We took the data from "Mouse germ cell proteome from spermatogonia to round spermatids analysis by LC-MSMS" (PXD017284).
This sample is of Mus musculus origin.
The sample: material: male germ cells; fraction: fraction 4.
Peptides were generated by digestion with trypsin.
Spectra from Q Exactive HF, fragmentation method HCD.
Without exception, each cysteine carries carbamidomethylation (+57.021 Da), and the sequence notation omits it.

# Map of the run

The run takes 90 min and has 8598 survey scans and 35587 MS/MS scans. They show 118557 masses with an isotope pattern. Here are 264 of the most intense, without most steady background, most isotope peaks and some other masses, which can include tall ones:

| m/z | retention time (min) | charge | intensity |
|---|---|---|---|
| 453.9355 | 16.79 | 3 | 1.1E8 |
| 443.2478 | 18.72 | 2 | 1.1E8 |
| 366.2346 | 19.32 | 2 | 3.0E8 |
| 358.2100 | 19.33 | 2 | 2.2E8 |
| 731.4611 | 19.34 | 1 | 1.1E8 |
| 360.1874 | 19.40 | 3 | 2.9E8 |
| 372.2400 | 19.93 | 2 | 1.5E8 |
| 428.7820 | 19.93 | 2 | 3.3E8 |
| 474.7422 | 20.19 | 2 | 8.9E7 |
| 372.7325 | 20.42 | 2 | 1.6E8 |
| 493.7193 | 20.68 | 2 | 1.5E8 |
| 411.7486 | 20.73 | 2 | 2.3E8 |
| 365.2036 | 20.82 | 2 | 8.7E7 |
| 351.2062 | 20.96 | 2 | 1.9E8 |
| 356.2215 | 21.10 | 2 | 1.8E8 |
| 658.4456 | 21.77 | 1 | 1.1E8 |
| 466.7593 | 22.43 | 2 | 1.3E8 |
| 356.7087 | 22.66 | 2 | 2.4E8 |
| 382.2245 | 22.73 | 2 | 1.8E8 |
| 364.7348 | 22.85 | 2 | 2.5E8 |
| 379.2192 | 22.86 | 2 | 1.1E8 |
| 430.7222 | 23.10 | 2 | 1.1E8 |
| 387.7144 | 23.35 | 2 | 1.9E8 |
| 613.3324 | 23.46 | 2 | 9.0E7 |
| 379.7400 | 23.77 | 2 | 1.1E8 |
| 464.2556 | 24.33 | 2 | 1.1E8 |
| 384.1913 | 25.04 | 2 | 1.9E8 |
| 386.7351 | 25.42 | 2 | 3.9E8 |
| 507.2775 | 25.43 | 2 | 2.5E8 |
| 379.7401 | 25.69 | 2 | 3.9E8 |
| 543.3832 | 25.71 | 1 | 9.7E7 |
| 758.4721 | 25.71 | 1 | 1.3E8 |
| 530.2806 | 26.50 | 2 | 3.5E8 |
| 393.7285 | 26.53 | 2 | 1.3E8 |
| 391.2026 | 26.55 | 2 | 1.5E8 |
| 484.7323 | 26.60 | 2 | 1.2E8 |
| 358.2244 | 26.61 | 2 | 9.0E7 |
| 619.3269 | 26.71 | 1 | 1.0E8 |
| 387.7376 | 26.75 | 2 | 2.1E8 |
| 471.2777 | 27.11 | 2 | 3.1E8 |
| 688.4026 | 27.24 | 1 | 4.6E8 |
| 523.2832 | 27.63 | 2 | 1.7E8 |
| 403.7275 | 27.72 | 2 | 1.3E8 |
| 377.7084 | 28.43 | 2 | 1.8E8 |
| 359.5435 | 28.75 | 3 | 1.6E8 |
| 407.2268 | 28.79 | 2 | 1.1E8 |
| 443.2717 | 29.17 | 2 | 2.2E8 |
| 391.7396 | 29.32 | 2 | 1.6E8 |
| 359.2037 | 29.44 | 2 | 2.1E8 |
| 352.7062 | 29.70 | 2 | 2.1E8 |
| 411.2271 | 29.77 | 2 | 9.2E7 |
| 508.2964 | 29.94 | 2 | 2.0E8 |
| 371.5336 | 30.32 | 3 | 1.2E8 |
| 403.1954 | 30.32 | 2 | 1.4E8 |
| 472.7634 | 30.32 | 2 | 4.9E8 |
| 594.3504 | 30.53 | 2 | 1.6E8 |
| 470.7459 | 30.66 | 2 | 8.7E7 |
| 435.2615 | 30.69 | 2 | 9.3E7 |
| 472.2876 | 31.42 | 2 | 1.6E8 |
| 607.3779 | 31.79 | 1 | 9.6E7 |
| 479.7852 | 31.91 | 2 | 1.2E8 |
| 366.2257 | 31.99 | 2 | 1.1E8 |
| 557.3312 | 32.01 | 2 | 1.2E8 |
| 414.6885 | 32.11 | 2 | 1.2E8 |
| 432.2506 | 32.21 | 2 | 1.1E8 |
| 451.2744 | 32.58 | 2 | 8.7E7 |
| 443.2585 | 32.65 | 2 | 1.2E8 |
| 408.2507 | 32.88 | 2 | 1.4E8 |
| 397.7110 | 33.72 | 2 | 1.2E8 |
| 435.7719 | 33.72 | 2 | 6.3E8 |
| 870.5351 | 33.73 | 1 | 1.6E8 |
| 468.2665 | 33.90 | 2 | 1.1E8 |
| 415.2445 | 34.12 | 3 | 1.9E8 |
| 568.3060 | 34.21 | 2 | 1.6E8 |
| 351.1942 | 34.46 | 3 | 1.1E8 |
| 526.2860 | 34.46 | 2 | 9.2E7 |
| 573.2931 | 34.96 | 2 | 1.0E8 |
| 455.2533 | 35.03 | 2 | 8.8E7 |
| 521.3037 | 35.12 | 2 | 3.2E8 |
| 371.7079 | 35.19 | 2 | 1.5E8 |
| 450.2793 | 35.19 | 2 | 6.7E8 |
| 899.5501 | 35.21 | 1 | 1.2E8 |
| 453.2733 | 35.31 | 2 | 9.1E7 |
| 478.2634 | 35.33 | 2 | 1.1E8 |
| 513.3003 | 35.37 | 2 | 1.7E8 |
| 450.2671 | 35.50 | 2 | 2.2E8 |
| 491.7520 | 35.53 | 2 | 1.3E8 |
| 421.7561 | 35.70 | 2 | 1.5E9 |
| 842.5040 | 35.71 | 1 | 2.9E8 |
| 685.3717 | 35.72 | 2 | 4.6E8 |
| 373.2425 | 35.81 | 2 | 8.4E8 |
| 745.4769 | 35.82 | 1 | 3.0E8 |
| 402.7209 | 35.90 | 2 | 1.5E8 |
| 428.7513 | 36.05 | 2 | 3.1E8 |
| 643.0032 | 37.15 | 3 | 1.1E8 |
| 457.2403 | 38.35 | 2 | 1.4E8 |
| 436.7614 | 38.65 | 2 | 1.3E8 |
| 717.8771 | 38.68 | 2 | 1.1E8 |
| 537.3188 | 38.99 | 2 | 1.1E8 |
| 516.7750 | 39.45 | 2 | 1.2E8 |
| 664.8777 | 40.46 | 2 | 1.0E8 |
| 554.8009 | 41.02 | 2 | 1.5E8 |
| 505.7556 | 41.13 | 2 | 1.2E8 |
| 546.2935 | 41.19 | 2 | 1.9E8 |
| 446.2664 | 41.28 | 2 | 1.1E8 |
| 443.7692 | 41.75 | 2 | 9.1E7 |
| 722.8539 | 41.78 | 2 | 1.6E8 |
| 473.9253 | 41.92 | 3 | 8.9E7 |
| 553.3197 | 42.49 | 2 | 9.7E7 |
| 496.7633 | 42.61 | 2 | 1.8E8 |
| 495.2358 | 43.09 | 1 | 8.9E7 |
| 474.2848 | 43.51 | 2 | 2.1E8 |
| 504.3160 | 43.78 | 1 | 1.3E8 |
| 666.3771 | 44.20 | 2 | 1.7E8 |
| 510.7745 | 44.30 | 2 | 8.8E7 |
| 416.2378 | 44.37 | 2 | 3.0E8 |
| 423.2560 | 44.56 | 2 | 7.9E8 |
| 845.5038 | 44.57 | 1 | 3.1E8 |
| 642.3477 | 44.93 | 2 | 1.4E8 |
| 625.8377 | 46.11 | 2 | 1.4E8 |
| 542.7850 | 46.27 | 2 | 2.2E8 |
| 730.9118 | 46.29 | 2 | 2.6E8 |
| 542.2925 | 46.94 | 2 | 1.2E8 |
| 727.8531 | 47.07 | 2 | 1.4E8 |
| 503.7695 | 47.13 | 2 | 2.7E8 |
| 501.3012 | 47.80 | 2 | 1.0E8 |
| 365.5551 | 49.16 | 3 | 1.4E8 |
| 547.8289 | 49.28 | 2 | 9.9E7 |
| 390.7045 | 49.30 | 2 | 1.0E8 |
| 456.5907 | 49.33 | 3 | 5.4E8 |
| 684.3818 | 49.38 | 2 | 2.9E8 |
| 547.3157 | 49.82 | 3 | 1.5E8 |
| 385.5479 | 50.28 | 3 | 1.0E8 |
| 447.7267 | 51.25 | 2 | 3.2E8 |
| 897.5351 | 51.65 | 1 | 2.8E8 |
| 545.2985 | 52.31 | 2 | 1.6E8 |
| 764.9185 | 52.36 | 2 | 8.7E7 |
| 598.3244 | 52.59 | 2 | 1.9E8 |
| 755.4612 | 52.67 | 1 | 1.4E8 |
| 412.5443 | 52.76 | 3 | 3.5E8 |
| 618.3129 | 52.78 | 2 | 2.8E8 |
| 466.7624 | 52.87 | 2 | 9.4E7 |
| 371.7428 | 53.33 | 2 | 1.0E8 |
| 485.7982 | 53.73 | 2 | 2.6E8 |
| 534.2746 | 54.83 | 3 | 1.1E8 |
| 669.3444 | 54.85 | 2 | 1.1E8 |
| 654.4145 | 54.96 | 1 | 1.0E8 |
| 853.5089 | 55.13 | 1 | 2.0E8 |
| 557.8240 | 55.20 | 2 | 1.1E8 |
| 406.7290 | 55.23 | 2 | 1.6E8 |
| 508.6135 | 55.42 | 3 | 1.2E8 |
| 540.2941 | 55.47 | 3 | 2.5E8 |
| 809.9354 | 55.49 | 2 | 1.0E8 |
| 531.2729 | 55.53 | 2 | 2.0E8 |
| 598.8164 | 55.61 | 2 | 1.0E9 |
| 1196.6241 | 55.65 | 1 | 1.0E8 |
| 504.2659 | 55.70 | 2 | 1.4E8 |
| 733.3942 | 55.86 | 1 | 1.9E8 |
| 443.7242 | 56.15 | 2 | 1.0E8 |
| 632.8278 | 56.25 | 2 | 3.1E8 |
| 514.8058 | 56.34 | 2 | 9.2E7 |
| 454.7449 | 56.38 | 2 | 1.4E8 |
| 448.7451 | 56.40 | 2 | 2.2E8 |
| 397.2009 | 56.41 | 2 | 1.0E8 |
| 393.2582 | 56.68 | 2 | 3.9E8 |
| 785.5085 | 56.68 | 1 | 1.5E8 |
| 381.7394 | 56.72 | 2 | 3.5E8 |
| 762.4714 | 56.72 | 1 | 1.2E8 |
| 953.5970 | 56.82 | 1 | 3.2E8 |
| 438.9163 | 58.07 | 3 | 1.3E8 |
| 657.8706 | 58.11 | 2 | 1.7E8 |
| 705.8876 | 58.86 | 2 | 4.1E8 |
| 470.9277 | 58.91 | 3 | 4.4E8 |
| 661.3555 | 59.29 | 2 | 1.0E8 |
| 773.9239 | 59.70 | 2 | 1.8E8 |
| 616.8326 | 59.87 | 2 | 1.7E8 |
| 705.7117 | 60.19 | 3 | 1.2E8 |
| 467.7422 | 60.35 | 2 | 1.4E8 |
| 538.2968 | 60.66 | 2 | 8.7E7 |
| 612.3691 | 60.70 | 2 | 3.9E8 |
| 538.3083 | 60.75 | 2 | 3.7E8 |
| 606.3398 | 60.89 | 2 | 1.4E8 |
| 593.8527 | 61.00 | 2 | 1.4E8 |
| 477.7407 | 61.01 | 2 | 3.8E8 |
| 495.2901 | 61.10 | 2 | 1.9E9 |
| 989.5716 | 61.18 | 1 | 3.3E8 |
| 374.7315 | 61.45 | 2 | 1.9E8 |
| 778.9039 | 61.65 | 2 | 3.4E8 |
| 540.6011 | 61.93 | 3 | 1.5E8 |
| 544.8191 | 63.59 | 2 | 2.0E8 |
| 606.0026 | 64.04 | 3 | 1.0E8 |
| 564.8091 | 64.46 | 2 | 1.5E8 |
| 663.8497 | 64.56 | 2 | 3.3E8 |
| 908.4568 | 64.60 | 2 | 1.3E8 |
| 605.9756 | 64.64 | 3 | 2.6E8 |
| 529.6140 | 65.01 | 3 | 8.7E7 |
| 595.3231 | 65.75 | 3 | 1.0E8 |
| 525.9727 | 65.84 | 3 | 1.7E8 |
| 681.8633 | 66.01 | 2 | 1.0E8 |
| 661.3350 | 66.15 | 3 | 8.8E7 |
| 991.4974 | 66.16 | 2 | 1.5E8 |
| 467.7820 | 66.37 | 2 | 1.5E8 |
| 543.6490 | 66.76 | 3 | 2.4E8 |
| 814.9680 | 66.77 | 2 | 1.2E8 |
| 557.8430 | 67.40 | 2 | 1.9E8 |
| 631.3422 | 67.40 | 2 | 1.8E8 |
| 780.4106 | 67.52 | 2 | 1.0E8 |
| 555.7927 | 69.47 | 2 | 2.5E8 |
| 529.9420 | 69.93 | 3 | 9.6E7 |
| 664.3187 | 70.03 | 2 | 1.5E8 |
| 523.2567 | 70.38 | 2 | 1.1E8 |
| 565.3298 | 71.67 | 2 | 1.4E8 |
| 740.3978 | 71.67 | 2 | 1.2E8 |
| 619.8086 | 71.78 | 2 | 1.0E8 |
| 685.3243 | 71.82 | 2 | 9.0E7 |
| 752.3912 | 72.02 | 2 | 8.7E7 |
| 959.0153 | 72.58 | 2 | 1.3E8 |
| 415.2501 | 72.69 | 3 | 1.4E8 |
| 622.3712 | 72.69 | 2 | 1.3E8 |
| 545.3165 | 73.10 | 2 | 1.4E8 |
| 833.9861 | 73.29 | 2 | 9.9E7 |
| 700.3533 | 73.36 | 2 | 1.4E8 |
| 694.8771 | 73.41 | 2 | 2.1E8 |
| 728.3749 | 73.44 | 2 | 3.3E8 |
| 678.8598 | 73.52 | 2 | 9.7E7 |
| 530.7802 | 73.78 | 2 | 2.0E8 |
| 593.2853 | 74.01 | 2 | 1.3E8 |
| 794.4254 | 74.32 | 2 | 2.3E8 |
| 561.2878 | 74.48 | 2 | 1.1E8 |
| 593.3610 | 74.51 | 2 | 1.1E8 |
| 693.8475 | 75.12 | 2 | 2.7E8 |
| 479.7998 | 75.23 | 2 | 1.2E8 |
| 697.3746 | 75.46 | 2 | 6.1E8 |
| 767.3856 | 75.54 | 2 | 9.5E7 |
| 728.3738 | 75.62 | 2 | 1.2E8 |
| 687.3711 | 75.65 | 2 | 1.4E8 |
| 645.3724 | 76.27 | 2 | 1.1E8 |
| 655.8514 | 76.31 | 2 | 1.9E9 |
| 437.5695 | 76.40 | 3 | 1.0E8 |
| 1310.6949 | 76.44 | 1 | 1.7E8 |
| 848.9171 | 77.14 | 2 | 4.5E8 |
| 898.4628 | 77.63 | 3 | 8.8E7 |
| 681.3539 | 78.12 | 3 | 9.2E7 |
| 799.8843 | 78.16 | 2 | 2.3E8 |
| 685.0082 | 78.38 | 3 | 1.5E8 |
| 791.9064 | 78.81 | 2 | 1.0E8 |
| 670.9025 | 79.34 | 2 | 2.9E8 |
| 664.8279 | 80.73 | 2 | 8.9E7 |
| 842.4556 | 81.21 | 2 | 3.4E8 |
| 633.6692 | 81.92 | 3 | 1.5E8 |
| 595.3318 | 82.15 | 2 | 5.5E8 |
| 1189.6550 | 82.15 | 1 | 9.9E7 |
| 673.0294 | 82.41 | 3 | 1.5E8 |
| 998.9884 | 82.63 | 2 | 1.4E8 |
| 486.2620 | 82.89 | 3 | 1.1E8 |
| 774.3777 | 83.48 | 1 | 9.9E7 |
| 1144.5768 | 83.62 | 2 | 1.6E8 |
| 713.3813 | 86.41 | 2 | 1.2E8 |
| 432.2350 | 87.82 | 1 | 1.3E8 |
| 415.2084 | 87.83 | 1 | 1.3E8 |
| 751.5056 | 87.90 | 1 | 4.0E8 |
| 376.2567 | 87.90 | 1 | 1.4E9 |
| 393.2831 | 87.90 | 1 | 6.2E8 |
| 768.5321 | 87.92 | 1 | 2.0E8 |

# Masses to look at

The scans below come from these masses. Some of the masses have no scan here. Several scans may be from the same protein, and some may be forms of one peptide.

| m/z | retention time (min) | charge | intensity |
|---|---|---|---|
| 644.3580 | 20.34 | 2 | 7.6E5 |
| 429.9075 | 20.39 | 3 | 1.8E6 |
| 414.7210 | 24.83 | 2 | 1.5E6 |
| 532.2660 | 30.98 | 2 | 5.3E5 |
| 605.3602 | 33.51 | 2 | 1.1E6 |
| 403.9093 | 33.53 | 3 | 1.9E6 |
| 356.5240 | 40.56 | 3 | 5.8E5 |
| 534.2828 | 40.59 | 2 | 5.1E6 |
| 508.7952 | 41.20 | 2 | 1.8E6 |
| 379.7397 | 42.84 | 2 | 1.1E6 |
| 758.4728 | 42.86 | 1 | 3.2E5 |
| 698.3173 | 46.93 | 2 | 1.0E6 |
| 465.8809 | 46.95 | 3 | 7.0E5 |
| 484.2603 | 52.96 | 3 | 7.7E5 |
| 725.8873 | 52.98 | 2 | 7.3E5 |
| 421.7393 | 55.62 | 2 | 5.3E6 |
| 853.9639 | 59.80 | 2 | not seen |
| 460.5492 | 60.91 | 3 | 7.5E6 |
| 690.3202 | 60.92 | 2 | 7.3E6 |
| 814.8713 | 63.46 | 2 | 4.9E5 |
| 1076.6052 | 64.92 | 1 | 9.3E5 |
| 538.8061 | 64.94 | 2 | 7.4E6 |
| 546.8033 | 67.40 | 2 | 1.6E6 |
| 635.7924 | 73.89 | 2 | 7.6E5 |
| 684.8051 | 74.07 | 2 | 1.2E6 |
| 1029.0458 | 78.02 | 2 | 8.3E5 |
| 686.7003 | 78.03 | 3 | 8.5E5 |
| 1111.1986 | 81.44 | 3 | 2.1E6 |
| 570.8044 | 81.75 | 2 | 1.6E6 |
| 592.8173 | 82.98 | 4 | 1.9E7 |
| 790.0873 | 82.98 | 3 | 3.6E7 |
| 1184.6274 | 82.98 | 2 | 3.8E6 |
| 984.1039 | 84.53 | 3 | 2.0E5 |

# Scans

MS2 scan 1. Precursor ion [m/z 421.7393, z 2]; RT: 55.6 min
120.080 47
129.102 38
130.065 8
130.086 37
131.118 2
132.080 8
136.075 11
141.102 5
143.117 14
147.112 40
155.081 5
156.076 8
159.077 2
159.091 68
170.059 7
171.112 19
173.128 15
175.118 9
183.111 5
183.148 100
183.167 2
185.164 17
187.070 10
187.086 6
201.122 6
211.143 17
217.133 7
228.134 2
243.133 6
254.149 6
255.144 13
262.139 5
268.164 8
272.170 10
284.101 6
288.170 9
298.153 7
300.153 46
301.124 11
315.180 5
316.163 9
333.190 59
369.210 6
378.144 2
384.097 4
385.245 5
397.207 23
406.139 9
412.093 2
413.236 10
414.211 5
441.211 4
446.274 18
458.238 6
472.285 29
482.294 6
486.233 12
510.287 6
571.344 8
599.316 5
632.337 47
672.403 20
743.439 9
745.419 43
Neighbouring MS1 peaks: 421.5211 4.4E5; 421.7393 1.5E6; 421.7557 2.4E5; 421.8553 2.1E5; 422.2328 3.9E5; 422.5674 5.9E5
Candidate sequences: {"PLGELWK": "high"}
Assignments:
129.10,y1-H2O
130.09,y1-NH3
143.12,internal LG-CO
147.11,y1
159.08,internal GE-CO
159.09,imm. W
171.11,internal LG
183.15,a2
187.07,internal GE
211.14,b2
243.13,internal EL
268.16,b3
300.15,internal LGE
315.18,y2-H2O
316.16,y2-NH3
333.19,y2
369.21,a4
397.21,b4
413.24,internal LGEL
446.27,y3
482.29,a5
486.23,internal GELW
510.29,b5
632.34,y5
745.42,y6

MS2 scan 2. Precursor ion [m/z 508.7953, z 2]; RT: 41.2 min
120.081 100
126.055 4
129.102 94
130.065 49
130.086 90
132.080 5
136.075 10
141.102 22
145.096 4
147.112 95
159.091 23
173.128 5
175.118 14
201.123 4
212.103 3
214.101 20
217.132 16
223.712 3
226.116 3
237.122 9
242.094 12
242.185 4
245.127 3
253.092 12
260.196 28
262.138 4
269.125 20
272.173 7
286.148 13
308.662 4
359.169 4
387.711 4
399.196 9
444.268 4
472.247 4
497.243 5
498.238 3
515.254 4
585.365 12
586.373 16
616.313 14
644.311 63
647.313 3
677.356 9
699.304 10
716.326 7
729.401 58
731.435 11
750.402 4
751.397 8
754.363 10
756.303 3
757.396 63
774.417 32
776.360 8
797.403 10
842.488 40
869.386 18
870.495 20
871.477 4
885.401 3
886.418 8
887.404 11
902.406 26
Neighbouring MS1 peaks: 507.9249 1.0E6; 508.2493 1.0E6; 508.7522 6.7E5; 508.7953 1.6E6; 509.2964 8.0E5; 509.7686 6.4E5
Candidate sequences: {"ERPGGFLLK": "high"}
Assignments:
120.08,imm. F
129.10,y1-H2O
130.09,y1-NH3
147.11,y1
212.10,b4-NH3++
242.19,y2-H2O
260.20,y2
269.13,b2-NH3
286.15,b2
359.17,internal PGGF
444.27,y8++
497.24,b5
616.31,a6
644.31,b6
729.40,a7
731.44,y7
757.40,b7

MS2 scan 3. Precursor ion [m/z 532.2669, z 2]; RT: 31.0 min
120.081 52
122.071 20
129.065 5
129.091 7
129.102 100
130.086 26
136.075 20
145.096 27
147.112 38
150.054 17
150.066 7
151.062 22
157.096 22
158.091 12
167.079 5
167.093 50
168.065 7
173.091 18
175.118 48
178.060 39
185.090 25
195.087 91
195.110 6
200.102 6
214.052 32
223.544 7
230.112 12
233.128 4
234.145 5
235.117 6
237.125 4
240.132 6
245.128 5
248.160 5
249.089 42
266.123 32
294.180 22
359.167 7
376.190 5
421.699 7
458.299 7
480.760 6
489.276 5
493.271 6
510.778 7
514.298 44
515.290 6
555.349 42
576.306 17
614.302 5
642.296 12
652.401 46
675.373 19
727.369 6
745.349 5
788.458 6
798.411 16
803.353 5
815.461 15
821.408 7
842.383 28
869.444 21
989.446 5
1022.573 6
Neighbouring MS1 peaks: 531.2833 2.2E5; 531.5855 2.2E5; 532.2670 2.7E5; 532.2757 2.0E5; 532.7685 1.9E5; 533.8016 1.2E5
Candidate sequences: {"GHAASFAQFK": "high"}
Assignments:
120.08,imm. F
129.10,y1-H2O
130.09,y1-NH3
147.11,y1
167.09,a2
195.09,b2
230.11,internal AAS
266.12,b3
294.18,y2
493.27,y4
614.30,a7
642.30,b7
727.37,y6
798.41,y7
869.44,y8

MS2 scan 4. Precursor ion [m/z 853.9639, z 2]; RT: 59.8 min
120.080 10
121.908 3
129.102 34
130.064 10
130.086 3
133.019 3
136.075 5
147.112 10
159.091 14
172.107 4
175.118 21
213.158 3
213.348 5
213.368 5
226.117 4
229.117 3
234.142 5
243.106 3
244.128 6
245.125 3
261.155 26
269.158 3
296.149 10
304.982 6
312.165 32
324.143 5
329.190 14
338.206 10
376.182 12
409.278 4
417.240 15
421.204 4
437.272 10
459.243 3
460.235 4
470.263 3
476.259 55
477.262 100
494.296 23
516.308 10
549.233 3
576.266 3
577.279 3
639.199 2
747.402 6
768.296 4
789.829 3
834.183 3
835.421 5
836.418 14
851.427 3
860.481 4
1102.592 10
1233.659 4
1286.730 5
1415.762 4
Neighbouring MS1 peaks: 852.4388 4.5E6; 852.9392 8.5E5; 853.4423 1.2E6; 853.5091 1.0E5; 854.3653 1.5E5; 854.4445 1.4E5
Candidate sequences: {"YKEALEILNTNSLAK": "medium"}
Assignments:
129.10,y1-H2O
130.09,y1-NH3
136.08,imm. Y
147.11,y1
421.20,b3
747.40,y7
860.48,y8
1102.59,y10
1286.73,y12
1415.76,y13

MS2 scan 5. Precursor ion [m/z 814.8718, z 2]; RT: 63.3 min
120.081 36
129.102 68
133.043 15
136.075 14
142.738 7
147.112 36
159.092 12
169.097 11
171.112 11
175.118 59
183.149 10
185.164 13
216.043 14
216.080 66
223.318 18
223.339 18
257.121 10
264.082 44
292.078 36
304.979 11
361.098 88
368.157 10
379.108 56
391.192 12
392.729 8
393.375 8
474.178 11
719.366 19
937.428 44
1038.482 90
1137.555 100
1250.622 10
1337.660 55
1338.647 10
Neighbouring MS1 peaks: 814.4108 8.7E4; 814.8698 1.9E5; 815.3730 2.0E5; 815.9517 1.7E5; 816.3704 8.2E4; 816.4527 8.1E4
Candidate sequences: {"CMSIVTSMTAGVSER": "high"}
Assignments:
133.04,a1
175.12,y1
264.08,a2
292.08,b2
361.10,b3-H2O
379.11,b3
391.19,y3
474.18,b4-H2O
719.37,y7
937.43,y9
1038.48,y10
1137.56,y11
1250.62,y12
1337.66,y13

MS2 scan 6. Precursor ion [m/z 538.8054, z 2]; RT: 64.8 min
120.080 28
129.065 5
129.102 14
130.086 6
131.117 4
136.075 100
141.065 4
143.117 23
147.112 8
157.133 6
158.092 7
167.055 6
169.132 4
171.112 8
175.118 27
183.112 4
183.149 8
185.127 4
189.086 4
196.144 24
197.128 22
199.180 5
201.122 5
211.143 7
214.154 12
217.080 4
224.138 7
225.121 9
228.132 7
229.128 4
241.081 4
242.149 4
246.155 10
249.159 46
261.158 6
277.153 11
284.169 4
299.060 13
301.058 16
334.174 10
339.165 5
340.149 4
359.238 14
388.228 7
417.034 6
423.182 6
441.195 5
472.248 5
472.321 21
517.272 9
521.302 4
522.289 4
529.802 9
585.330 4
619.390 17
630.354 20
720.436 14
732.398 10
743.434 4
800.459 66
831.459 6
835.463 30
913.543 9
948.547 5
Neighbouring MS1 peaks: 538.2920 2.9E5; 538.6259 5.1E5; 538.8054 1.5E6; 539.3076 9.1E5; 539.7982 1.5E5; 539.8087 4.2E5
Candidate sequences: {"QLDTFLIAR": "high"}
Assignments:
120.08,imm. F
158.09,y1-NH3
175.12,y1
214.15,a2
224.14,b2-H2O
225.12,b2-NH3
229.13,y2-NH3
242.15,b2
246.16,y2
339.17,b3-H2O
340.15,b3-NH3
359.24,y3
441.20,b4-NH3
472.32,y4
529.80,parent-H2O++
619.39,y5
720.44,y6
831.46,b7
835.46,y7
948.55,y8

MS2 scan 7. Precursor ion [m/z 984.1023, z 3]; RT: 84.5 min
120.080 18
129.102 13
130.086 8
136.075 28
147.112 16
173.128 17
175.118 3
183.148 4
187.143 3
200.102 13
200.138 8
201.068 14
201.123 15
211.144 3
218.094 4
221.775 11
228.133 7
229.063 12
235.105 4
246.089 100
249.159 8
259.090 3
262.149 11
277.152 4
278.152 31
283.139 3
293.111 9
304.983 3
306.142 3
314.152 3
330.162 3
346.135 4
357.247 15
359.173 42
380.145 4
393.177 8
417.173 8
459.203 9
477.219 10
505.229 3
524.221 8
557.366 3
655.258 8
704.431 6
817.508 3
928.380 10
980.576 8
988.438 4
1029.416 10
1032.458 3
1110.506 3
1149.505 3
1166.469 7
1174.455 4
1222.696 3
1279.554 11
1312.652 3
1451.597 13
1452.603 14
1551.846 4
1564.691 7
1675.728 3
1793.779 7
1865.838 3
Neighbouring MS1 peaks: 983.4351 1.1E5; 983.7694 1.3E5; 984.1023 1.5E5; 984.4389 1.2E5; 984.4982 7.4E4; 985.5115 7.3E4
Candidate sequences: {"MNLYESFAQATQLGDLHTCLMMDMK with an M+2 precursor": "high"}
Assignments:
120.08,imm. F
129.10,y1-H2O
130.09,y1-NH3
136.08,imm. Y
147.11,y1
200.10,internal AQ
200.14,internal NL-CO
218.09,a2
228.13,internal NL
229.06,b2-NH3
235.11,internal SF
246.09,b2
249.16,internal LY-CO
277.15,internal LY
278.15,y2
293.11,internal YE
306.14,internal SFA
359.17,b3
380.15,internal YES
393.18,y3
524.22,y4
655.26,y5
928.38,y7
988.44,y17-NH3++
1029.42,y8
1032.46,y18++
1149.51,y20++
1166.47,y9
1279.55,y10
1451.60,y12
1452.60,y12 isotope
1564.69,y13
1675.73,y14-NH3
1793.78,y15

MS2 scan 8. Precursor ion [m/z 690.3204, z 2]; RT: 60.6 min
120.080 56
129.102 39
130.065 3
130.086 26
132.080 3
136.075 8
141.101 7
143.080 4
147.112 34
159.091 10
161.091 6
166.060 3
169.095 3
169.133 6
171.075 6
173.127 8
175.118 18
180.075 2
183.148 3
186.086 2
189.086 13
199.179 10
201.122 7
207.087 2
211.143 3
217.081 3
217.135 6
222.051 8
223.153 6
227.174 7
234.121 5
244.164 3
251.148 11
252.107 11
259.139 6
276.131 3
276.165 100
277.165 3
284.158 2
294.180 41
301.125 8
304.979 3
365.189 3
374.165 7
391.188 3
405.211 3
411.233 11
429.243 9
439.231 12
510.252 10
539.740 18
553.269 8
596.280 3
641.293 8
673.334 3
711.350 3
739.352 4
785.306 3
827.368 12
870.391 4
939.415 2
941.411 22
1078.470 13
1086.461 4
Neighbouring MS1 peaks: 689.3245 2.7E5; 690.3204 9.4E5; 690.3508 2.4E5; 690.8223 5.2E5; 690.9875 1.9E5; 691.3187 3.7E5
Candidate sequences: {"STLHNWMSEFK": "high"}
Assignments:
120.08,imm. F
129.10,y1-H2O
130.09,y1-NH3
147.11,y1
159.09,imm. W
161.09,a2
171.08,b2-H2O
189.09,b2
217.08,internal SE
223.15,internal LH-CO
251.15,internal LH
252.11,internal HN
284.16,b3-H2O
294.18,y2
301.13,internal NW
365.19,internal LHN
405.21,y3-H2O
411.23,a4
439.23,b4
510.25,y4
539.74,y8++
553.27,b5
596.28,y9++
641.29,y5
711.35,a6
739.35,b6
827.37,y6
870.39,b7
939.42,b8-H2O
941.41,y7
1078.47,y8
1086.46,b9

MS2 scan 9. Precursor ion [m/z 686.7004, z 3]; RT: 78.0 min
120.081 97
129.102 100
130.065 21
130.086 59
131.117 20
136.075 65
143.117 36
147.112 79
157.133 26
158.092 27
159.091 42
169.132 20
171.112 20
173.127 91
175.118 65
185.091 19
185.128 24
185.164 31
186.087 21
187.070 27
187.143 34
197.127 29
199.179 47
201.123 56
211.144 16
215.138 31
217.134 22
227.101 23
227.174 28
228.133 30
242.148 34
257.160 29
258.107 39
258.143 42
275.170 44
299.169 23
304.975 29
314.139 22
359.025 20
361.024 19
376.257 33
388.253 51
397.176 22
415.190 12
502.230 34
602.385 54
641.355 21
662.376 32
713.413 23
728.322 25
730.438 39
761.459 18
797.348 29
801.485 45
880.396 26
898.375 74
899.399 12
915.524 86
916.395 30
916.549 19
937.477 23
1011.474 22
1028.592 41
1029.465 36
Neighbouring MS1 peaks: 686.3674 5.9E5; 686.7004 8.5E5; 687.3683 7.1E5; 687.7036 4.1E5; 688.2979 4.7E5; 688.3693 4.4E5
Candidate sequences: {"VPSMSPESTLLNAQTLIQK with an M+1 precursor": "high"}
Assignments:
129.10,y1-H2O
130.09,y1-NH3
147.11,y1
169.13,a2
197.13,b2
257.16,y2-H2O
258.14,y2-NH3
275.17,y2
299.17,internal LNA
388.25,y3
415.19,internal NAQT
502.23,b5
602.39,y5
713.41,y6-NH3
728.32,b7
730.44,y6
797.35,b8-H2O
801.49,y7
915.52,y8
916.40,b9
1011.47,b10-H2O
1028.59,y9

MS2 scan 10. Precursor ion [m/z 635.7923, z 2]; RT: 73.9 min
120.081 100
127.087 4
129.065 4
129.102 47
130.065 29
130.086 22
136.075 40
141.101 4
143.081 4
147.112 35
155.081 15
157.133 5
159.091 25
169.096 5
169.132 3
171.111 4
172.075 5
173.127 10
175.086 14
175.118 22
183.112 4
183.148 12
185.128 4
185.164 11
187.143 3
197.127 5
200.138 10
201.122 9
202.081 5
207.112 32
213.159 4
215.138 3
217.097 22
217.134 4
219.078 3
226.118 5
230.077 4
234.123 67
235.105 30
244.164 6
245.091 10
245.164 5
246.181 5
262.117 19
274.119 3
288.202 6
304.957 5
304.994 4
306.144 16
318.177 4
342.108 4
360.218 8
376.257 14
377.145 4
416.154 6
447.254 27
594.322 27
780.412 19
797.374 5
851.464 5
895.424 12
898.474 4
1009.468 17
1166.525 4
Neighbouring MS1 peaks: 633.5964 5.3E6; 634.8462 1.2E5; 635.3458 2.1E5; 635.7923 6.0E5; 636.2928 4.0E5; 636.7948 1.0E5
Candidate sequences: {"NFNDWFSNVK": "high"}
Assignments:
120.08,imm. F
129.10,y1-H2O
130.09,y1-NH3
147.11,y1
159.09,imm. W
202.08,internal SN
207.11,internal FS-CO
217.10,internal FS-H2O
230.08,internal ND
234.12,a2
235.11,internal FS
245.09,b2-NH3
246.18,y2
262.12,b2
360.22,y3
377.15,internal FND
416.15,internal NDW
447.25,y4
594.32,y5
780.41,y6
895.42,y7
1009.47,y8

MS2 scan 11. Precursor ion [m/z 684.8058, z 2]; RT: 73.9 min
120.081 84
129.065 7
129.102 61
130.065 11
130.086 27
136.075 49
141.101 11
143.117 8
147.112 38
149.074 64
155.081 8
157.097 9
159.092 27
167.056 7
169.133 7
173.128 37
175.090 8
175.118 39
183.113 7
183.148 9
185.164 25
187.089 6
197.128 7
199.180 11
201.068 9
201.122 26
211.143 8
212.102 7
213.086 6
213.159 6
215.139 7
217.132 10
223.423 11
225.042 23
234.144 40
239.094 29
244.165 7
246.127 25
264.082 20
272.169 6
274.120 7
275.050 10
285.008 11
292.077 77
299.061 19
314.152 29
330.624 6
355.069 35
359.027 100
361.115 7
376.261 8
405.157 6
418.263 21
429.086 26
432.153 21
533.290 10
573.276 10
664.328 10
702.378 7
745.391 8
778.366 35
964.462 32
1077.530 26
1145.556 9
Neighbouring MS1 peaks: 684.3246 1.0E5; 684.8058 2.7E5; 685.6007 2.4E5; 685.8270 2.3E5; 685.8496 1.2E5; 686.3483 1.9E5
Candidate sequences: {"MCLWNMDAISK": "high"}
Assignments:
129.10,y1-H2O
130.09,y1-NH3
147.11,y1
159.09,imm. W
234.14,y2
264.08,a2
292.08,b2
361.12,internal NMD
405.16,b3
418.26,y4
432.15,internal NMDA
533.29,y5
664.33,y6
778.37,y7
964.46,y8
1077.53,y9

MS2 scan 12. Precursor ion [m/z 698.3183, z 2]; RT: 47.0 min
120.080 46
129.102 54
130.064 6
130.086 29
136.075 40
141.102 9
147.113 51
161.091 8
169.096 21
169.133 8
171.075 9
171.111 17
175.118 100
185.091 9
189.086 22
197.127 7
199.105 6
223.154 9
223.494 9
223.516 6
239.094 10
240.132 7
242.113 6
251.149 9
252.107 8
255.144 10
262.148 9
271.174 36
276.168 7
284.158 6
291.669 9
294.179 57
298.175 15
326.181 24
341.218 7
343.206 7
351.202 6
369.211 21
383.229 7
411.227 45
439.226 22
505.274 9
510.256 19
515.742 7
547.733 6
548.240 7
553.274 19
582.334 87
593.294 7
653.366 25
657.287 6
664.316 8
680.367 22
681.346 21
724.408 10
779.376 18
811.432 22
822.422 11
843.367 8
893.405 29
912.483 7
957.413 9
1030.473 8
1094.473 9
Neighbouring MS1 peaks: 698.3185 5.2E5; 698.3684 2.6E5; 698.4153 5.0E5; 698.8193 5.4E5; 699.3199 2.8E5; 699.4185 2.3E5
Relative to scan 8, this peptide measures about 16.00 Da heavier. Recurring here: that scan's b2, b4, b5, y1, y2 and y4. Moved by the same mass, divided by the ion's charge: that scan's y5 to 657.29, y6 to 843.37, y7 to 957.41, y8 to 1094.47, y8++ to 547.73.
Candidate sequences: {"STLHNWM(ox)SEFK": "high"}
Assignments:
120.08,imm. F
129.10,y1-H2O
130.09,y1-NH3
147.11,y1
161.09,a2
171.08,b2-H2O
189.09,b2
276.17,y2-H2O
284.16,b3-H2O
294.18,y2
439.23,b4
510.26,y4
515.74,y8-CH4SO++
547.73,y8++
548.24,y8++ isotope
553.27,b5
593.29,y5-CH4SO
657.29,y5
843.37,y6
957.41,y7
1030.47,y8-CH4SO
1094.47,y8

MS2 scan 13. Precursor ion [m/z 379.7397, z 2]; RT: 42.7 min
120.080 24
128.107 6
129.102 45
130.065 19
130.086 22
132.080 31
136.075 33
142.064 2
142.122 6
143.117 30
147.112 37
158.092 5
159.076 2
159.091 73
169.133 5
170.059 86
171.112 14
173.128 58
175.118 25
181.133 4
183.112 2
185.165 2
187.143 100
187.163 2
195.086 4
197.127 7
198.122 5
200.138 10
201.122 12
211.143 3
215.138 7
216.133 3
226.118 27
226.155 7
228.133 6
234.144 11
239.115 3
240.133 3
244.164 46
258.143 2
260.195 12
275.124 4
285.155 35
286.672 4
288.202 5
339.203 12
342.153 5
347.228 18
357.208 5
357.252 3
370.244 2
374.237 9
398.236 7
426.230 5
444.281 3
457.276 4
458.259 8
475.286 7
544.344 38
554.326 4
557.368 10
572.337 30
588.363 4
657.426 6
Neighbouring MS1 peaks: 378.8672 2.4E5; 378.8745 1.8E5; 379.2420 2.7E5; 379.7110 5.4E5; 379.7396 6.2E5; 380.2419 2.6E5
Candidate sequences: {"TLGINIK": "fairly high"}
Assignments:
129.10,y1-H2O
130.09,y1-NH3
147.11,y1
187.14,a2
197.13,b2-H2O
215.14,b2
244.16,y4++
260.20,y2
285.16,internal GIN
357.21,y3-NH3
374.24,y3
398.24,internal LGIN
544.34,y5
657.43,y6

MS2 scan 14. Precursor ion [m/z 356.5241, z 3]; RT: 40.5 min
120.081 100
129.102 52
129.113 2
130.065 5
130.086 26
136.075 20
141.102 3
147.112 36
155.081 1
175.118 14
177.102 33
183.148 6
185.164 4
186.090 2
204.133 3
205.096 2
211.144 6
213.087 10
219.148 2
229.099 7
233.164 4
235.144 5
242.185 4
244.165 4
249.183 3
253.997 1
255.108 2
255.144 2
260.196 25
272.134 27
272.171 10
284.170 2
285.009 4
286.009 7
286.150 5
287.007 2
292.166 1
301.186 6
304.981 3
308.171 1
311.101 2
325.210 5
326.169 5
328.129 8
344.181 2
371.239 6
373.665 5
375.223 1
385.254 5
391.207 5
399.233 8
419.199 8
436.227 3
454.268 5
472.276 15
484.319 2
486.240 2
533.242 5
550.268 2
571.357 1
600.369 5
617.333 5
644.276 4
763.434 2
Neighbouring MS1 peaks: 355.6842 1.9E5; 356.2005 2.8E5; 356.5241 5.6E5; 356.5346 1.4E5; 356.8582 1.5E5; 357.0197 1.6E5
Candidate sequences: {"RDFNQFIK": "high"}
Assignments:
120.08,imm. F
129.10,y1-H2O
129.11,a1
130.09,y1-NH3
147.11,y1
204.13,y3++
242.19,y2-H2O
255.11,b2-NH3
260.20,y2
272.13,b2
391.21,a3
419.20,b3
533.24,b4
644.28,b5-NH3

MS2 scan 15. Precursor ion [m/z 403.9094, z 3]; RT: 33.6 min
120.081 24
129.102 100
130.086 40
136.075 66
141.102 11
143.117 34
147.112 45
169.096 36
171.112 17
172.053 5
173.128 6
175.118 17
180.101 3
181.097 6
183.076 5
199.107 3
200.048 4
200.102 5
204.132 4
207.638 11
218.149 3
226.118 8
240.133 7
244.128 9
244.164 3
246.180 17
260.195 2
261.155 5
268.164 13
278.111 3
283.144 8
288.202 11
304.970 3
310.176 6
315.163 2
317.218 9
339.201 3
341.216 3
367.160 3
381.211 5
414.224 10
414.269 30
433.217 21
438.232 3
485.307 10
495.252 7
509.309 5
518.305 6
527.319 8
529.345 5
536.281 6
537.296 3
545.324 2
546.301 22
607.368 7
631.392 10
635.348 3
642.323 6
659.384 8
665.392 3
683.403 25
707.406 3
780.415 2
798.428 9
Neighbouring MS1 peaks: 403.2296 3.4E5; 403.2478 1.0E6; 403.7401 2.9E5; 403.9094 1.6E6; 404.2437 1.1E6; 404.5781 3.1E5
Candidate sequences: {"IGLKDPTAPAVK": "high"}
Assignments:
129.10,y1-H2O
130.09,y1-NH3
143.12,a2
147.11,y1
171.11,b2
207.64,y4++
240.13,internal APA
246.18,y2
268.16,internal PAV
317.22,y3
339.20,internal APAV
414.27,y4
438.23,internal PTAPA
485.31,y5
509.31,b5-H2O
527.32,b5
537.30,internal PTAPAV
665.39,y7-H2O
683.40,y7
707.41,b7-H2O
780.42,y8-H2O
798.43,y8

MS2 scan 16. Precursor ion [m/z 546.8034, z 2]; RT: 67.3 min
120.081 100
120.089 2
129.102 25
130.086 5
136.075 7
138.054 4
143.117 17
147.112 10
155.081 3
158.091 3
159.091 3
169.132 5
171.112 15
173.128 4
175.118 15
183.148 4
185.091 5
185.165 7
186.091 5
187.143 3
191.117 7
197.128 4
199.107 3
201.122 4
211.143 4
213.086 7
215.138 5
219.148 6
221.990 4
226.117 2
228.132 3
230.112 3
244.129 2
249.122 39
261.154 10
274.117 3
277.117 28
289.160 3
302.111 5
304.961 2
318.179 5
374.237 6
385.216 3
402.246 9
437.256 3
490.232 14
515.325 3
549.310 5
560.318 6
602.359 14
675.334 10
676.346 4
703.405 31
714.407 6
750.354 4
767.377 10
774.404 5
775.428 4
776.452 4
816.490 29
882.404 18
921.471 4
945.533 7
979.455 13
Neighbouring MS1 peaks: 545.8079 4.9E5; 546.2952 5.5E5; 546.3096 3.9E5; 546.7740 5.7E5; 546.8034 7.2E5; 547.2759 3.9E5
Candidate sequences: {"FEITSLNLR": "high"}
Assignments:
120.08,imm. F
158.09,y1-NH3
173.13,internal SL-CO
175.12,y1
187.14,internal IT-CO
197.13,internal IT-H2O
201.12,internal SL
215.14,internal IT
228.13,internal LN
249.12,a2
277.12,b2
385.22,y3-NH3
402.25,y3
515.33,y4
602.36,y5
703.41,y6
816.49,y7
945.53,y8

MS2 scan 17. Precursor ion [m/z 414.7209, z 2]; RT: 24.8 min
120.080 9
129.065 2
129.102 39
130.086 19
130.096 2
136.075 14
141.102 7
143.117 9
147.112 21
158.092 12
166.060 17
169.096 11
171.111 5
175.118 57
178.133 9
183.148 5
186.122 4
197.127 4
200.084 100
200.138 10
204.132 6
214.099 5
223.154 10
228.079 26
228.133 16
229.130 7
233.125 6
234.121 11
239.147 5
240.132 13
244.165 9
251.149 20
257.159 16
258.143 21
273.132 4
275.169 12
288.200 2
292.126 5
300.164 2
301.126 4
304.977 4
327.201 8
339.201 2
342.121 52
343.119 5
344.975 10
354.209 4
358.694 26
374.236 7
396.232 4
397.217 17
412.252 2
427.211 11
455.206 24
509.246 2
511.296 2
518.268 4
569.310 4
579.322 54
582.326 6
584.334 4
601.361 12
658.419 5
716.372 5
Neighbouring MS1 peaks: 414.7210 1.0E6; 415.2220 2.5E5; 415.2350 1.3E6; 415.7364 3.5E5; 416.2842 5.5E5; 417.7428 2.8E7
Candidate sequences: {"GHM(ox)LGIGK": "fairly high"}
Assignments:
129.10,y1-H2O
130.09,y1-NH3
147.11,y1
186.12,y2-H2O
204.13,y2
244.17,y5++
342.12,b3
374.24,y4
427.21,a4
455.21,b4

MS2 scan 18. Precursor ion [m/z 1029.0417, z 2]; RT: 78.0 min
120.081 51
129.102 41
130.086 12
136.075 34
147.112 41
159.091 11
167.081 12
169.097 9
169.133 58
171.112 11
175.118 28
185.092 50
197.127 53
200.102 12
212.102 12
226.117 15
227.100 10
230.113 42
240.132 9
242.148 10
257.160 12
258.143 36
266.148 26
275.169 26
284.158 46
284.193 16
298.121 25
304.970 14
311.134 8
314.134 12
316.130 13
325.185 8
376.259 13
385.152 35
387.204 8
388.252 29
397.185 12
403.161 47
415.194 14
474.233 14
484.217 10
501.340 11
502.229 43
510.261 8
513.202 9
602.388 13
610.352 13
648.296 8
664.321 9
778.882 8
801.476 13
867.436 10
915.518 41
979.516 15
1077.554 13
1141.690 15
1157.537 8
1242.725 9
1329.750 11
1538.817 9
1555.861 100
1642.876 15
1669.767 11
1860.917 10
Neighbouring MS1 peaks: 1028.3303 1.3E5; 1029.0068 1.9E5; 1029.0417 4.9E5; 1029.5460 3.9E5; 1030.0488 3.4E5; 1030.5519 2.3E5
Candidate sequences: {"VPSMSPESTLLNAQTLIQK": "high"}
Assignments:
129.10,y1-H2O
130.09,y1-NH3
147.11,y1
167.08,internal PS-H2O
169.13,a2
185.09,internal PS
197.13,b2
200.10,internal AQ
212.10,internal QT-H2O
227.10,internal PE
230.11,internal QT
242.15,internal IQ
257.16,y2-H2O
258.14,y2-NH3
266.15,b3-H2O
275.17,y2
284.16,b3
298.12,internal PSM-H2O
314.13,internal SPE
316.13,internal PSM
387.20,a4
388.25,y3
397.19,b4-H2O
403.16,internal PSMS
415.19,b4
474.23,a5
484.22,b5-H2O
501.34,y4
502.23,b5
602.39,y5
801.48,y7
915.52,y8
979.52,y18++
1141.69,y10
1242.73,y11
1329.75,y12
1538.82,y14-NH3
1555.86,y14
1642.88,y15

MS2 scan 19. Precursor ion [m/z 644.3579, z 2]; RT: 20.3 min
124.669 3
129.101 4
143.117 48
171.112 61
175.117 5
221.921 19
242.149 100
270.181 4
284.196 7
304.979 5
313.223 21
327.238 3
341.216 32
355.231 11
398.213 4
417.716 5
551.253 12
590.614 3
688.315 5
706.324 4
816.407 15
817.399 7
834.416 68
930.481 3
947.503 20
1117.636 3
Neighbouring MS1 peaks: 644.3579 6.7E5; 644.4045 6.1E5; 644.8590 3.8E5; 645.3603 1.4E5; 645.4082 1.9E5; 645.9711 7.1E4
Candidate sequences: {"AVAVLPTTHNHK": "fairly high"}
Assignments:
129.10,y1-H2O
143.12,a2
171.11,b2
242.15,b3
270.18,internal VAV
284.20,internal AVL
313.22,a4
341.22,b4
398.21,y3
417.72,y7++
551.25,internal PTTHN
688.32,internal PTTHNH
816.41,y7-H2O
817.40,y7-NH3
834.42,y7
930.48,y8-NH3
947.50,y8

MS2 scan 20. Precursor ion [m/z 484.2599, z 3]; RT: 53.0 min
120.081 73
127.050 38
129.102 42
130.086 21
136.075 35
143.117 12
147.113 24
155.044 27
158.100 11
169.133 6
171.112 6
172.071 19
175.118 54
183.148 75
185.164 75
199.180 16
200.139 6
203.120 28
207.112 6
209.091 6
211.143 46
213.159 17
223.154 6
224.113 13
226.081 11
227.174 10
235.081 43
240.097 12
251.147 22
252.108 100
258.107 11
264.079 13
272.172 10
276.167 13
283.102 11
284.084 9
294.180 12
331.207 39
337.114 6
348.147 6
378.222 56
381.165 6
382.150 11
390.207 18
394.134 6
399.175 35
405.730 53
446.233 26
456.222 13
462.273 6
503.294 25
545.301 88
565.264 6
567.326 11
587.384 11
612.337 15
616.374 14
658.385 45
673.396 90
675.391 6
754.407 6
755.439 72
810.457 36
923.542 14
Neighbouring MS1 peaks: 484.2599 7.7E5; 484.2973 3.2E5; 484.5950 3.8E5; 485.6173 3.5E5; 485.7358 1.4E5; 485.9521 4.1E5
Candidate sequences: {"GNEQVLHGLLNTR": "high"}
Assignments:
155.04,b2-NH3
172.07,b2
175.12,y1
276.17,y2
283.10,b3-H2O
284.08,b3-NH3
390.21,y3
405.73,y7++
462.27,y8++
503.29,y4
567.33,y10-NH3++
616.37,y5
673.40,y6
810.46,y7
923.54,y8

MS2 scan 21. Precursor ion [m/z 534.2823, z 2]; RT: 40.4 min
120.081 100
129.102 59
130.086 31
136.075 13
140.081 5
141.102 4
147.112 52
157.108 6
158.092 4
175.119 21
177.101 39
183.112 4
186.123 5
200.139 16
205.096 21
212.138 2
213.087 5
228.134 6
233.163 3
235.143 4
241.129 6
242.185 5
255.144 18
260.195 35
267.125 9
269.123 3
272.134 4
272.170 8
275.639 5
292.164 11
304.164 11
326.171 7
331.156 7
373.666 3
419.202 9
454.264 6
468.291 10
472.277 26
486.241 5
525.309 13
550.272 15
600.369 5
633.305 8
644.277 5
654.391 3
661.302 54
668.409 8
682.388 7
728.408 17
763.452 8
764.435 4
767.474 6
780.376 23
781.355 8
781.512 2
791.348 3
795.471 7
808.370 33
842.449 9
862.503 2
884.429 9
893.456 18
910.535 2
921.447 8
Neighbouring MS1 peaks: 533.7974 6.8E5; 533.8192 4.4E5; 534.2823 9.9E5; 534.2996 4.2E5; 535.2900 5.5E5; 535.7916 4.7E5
The same neutral mass as scan 14, in a different charge state and at about the same time. The peaks in common include that scan's b2, b3, y1 and y2.
Candidate sequences: {"RDFNQFIK": "high"}
Assignments:
120.08,imm. F
129.10,y1-H2O
130.09,y1-NH3
147.11,y1
242.19,y2-H2O
260.20,y2
267.13,b4++
272.13,b2
331.16,b5++
419.20,b3
633.31,a5
644.28,b5-NH3
661.30,b5
780.38,a6
791.35,b6-NH3
808.37,b6
893.46,a7
921.45,b7
Likely also present: RELPSVLPR (2+, m/z 533.82): y1 175.12, y2 272.17, y6 668.41, b6 682.39, b7 795.47, y8 910.54

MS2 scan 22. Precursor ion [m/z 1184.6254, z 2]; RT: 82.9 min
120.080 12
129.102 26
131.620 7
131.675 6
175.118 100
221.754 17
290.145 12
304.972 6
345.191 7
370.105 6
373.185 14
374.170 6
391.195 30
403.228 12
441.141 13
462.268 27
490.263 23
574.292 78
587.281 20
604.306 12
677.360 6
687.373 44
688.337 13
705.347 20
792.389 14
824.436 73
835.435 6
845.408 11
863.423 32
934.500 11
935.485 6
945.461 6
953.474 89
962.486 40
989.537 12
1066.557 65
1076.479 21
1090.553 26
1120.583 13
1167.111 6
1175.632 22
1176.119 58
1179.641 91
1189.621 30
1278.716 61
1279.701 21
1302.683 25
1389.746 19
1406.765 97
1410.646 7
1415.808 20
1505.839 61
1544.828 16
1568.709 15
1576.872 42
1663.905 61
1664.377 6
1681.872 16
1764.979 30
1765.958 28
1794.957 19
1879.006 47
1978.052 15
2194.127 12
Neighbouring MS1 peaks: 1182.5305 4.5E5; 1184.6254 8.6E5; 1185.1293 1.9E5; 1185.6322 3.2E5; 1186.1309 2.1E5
Candidate sequences: {"KFDVNTSAVQVLIEHIGNLDR": "high"}
Assignments:
120.08,imm. F
175.12,y1
290.15,y2
373.19,b3-H2O
374.17,b3-NH3
391.20,b3
403.23,y3
462.27,a4
490.26,b4
574.29,y5
587.28,b5-NH3
604.31,b5
677.36,a6
687.37,y6
688.34,b6-NH3
705.35,b6
792.39,b7
824.44,y7
845.41,b8-H2O
863.42,b8
934.50,a9
945.46,b9-NH3
953.47,y8
962.49,b9
989.54,y18++
1066.56,y9
1090.55,b10
1120.58,y20++
1175.63,parent-H2O++
1176.12,parent-NH3++
1179.64,y10
1189.62,b11
1278.72,y11
1302.68,b12
1389.75,y12-NH3
1406.77,y12
1415.81,b13
1505.84,y13
1544.83,b14
1576.87,y14
1663.91,y15
1681.87,b15
1764.98,y16
1794.96,b16
1879.01,y17
1978.05,y18
2194.13,b20

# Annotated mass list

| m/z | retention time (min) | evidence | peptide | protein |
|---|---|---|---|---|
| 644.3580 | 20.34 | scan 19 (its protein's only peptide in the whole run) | AVAVLPTTHNHK | Abl2 (rests on one peptide) |
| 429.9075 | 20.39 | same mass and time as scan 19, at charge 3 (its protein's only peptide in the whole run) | AVAVLPTTHNHK | Abl2 (rests on one peptide) |
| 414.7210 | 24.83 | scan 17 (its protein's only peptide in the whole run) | GHM(ox)LGIGK | Predicted gene 3858 (A0A668KLC8) (rests on one peptide) |
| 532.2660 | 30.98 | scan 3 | GHAASFAQFK | Cltc |
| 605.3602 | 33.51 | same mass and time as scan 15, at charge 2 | IGLKDPTAPAVK | Syne2 |
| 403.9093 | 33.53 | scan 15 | IGLKDPTAPAVK | Syne2 |
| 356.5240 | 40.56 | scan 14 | RDFNQFIK | Smarca5 (or a close relative) |
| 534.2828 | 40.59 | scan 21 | RDFNQFIK | Smarca5 (or a close relative) |
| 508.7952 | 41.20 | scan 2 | ERPGGFLLK | Syne2 |
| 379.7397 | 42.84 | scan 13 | TLGINIK | Syne2 |
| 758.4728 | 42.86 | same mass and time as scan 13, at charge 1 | TLGINIK | Syne2 |
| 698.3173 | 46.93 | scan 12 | STLHNWM(ox)SEFK | Smarca5 |
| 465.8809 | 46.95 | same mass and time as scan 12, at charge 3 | STLHNWM(ox)SEFK | Smarca5 |
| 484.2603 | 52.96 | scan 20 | GNEQVLHGLLNTR | Syne2 |
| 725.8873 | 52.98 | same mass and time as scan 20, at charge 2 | GNEQVLHGLLNTR | Syne2 |
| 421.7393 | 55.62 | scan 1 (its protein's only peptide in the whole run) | PLGELWK | Dtymk (rests on one peptide) |
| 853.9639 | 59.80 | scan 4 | YKEALEILNTNSLAK (uncertain) | Syne2, if the peptide is right |
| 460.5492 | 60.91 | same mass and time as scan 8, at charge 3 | STLHNWMSEFK | Smarca5 |
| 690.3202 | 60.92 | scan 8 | STLHNWMSEFK | Smarca5 |
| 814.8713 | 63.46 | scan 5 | CMSIVTSMTAGVSER | Ints3 |
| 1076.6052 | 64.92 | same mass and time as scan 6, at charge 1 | QLDTFLIAR | Syne2 |
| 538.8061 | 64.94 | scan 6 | QLDTFLIAR | Syne2 |
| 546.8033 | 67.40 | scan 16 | FEITSLNLR | Syne2 |
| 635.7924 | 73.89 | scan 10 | NFNDWFSNVK | Syne2 |
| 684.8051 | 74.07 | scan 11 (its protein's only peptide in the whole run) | MCLWNMDAISK | Cdc37l1 (rests on one peptide) |
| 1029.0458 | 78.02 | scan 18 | VPSMSPESTLLNAQTLIQK | Syne2 |
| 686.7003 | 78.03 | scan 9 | VPSMSPESTLLNAQTLIQK with an M+1 precursor | Syne2 |
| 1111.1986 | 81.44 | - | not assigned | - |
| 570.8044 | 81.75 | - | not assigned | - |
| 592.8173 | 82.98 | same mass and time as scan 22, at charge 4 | KFDVNTSAVQVLIEHIGNLDR | Cltc |
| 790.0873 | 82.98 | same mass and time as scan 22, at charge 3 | KFDVNTSAVQVLIEHIGNLDR | Cltc |
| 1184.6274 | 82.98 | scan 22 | KFDVNTSAVQVLIEHIGNLDR | Cltc |
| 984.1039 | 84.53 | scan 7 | MNLYESFAQATQLGDLHTCLMMDMK with an M+2 precursor | Ints3 |

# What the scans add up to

- Scans 2, 6, 9, 10, 13, 15, 16, 18 and 20: 8 peptides of Nesprin-2 (Syne2, Q6ZWQ0). These scans cover residues 868-876, 1172-1180, 1200-1212, 1373-1379, 1443-1454, 1836-1845, 3028-3036 and 3063-3081 of its 6874 residues. Scan 4 may belong here too.
- Scans 3 and 22: 2 peptides of Clathrin heavy chain 1 (Cltc, Q68FD5). These scans cover residues 196-205 and 1074-1094 of its 1675 residues.
- Scans 5 and 7: 2 peptides of Integrator complex subunit 3 (Ints3, Q7TPD0). These scans cover residues 54-68 and 703-727 of its 1041 residues.
- Scans 8, 12, 14 and 21: 2 peptides of SWI/SNF-related matrix-associated actin-dependent regulator of chromatin subfamily A member 5 (Smarca5, Q91ZW3). These scans cover residues 238-248 and 847-854 of its 1051 residues. 1 of the peptides could also come from a close relative.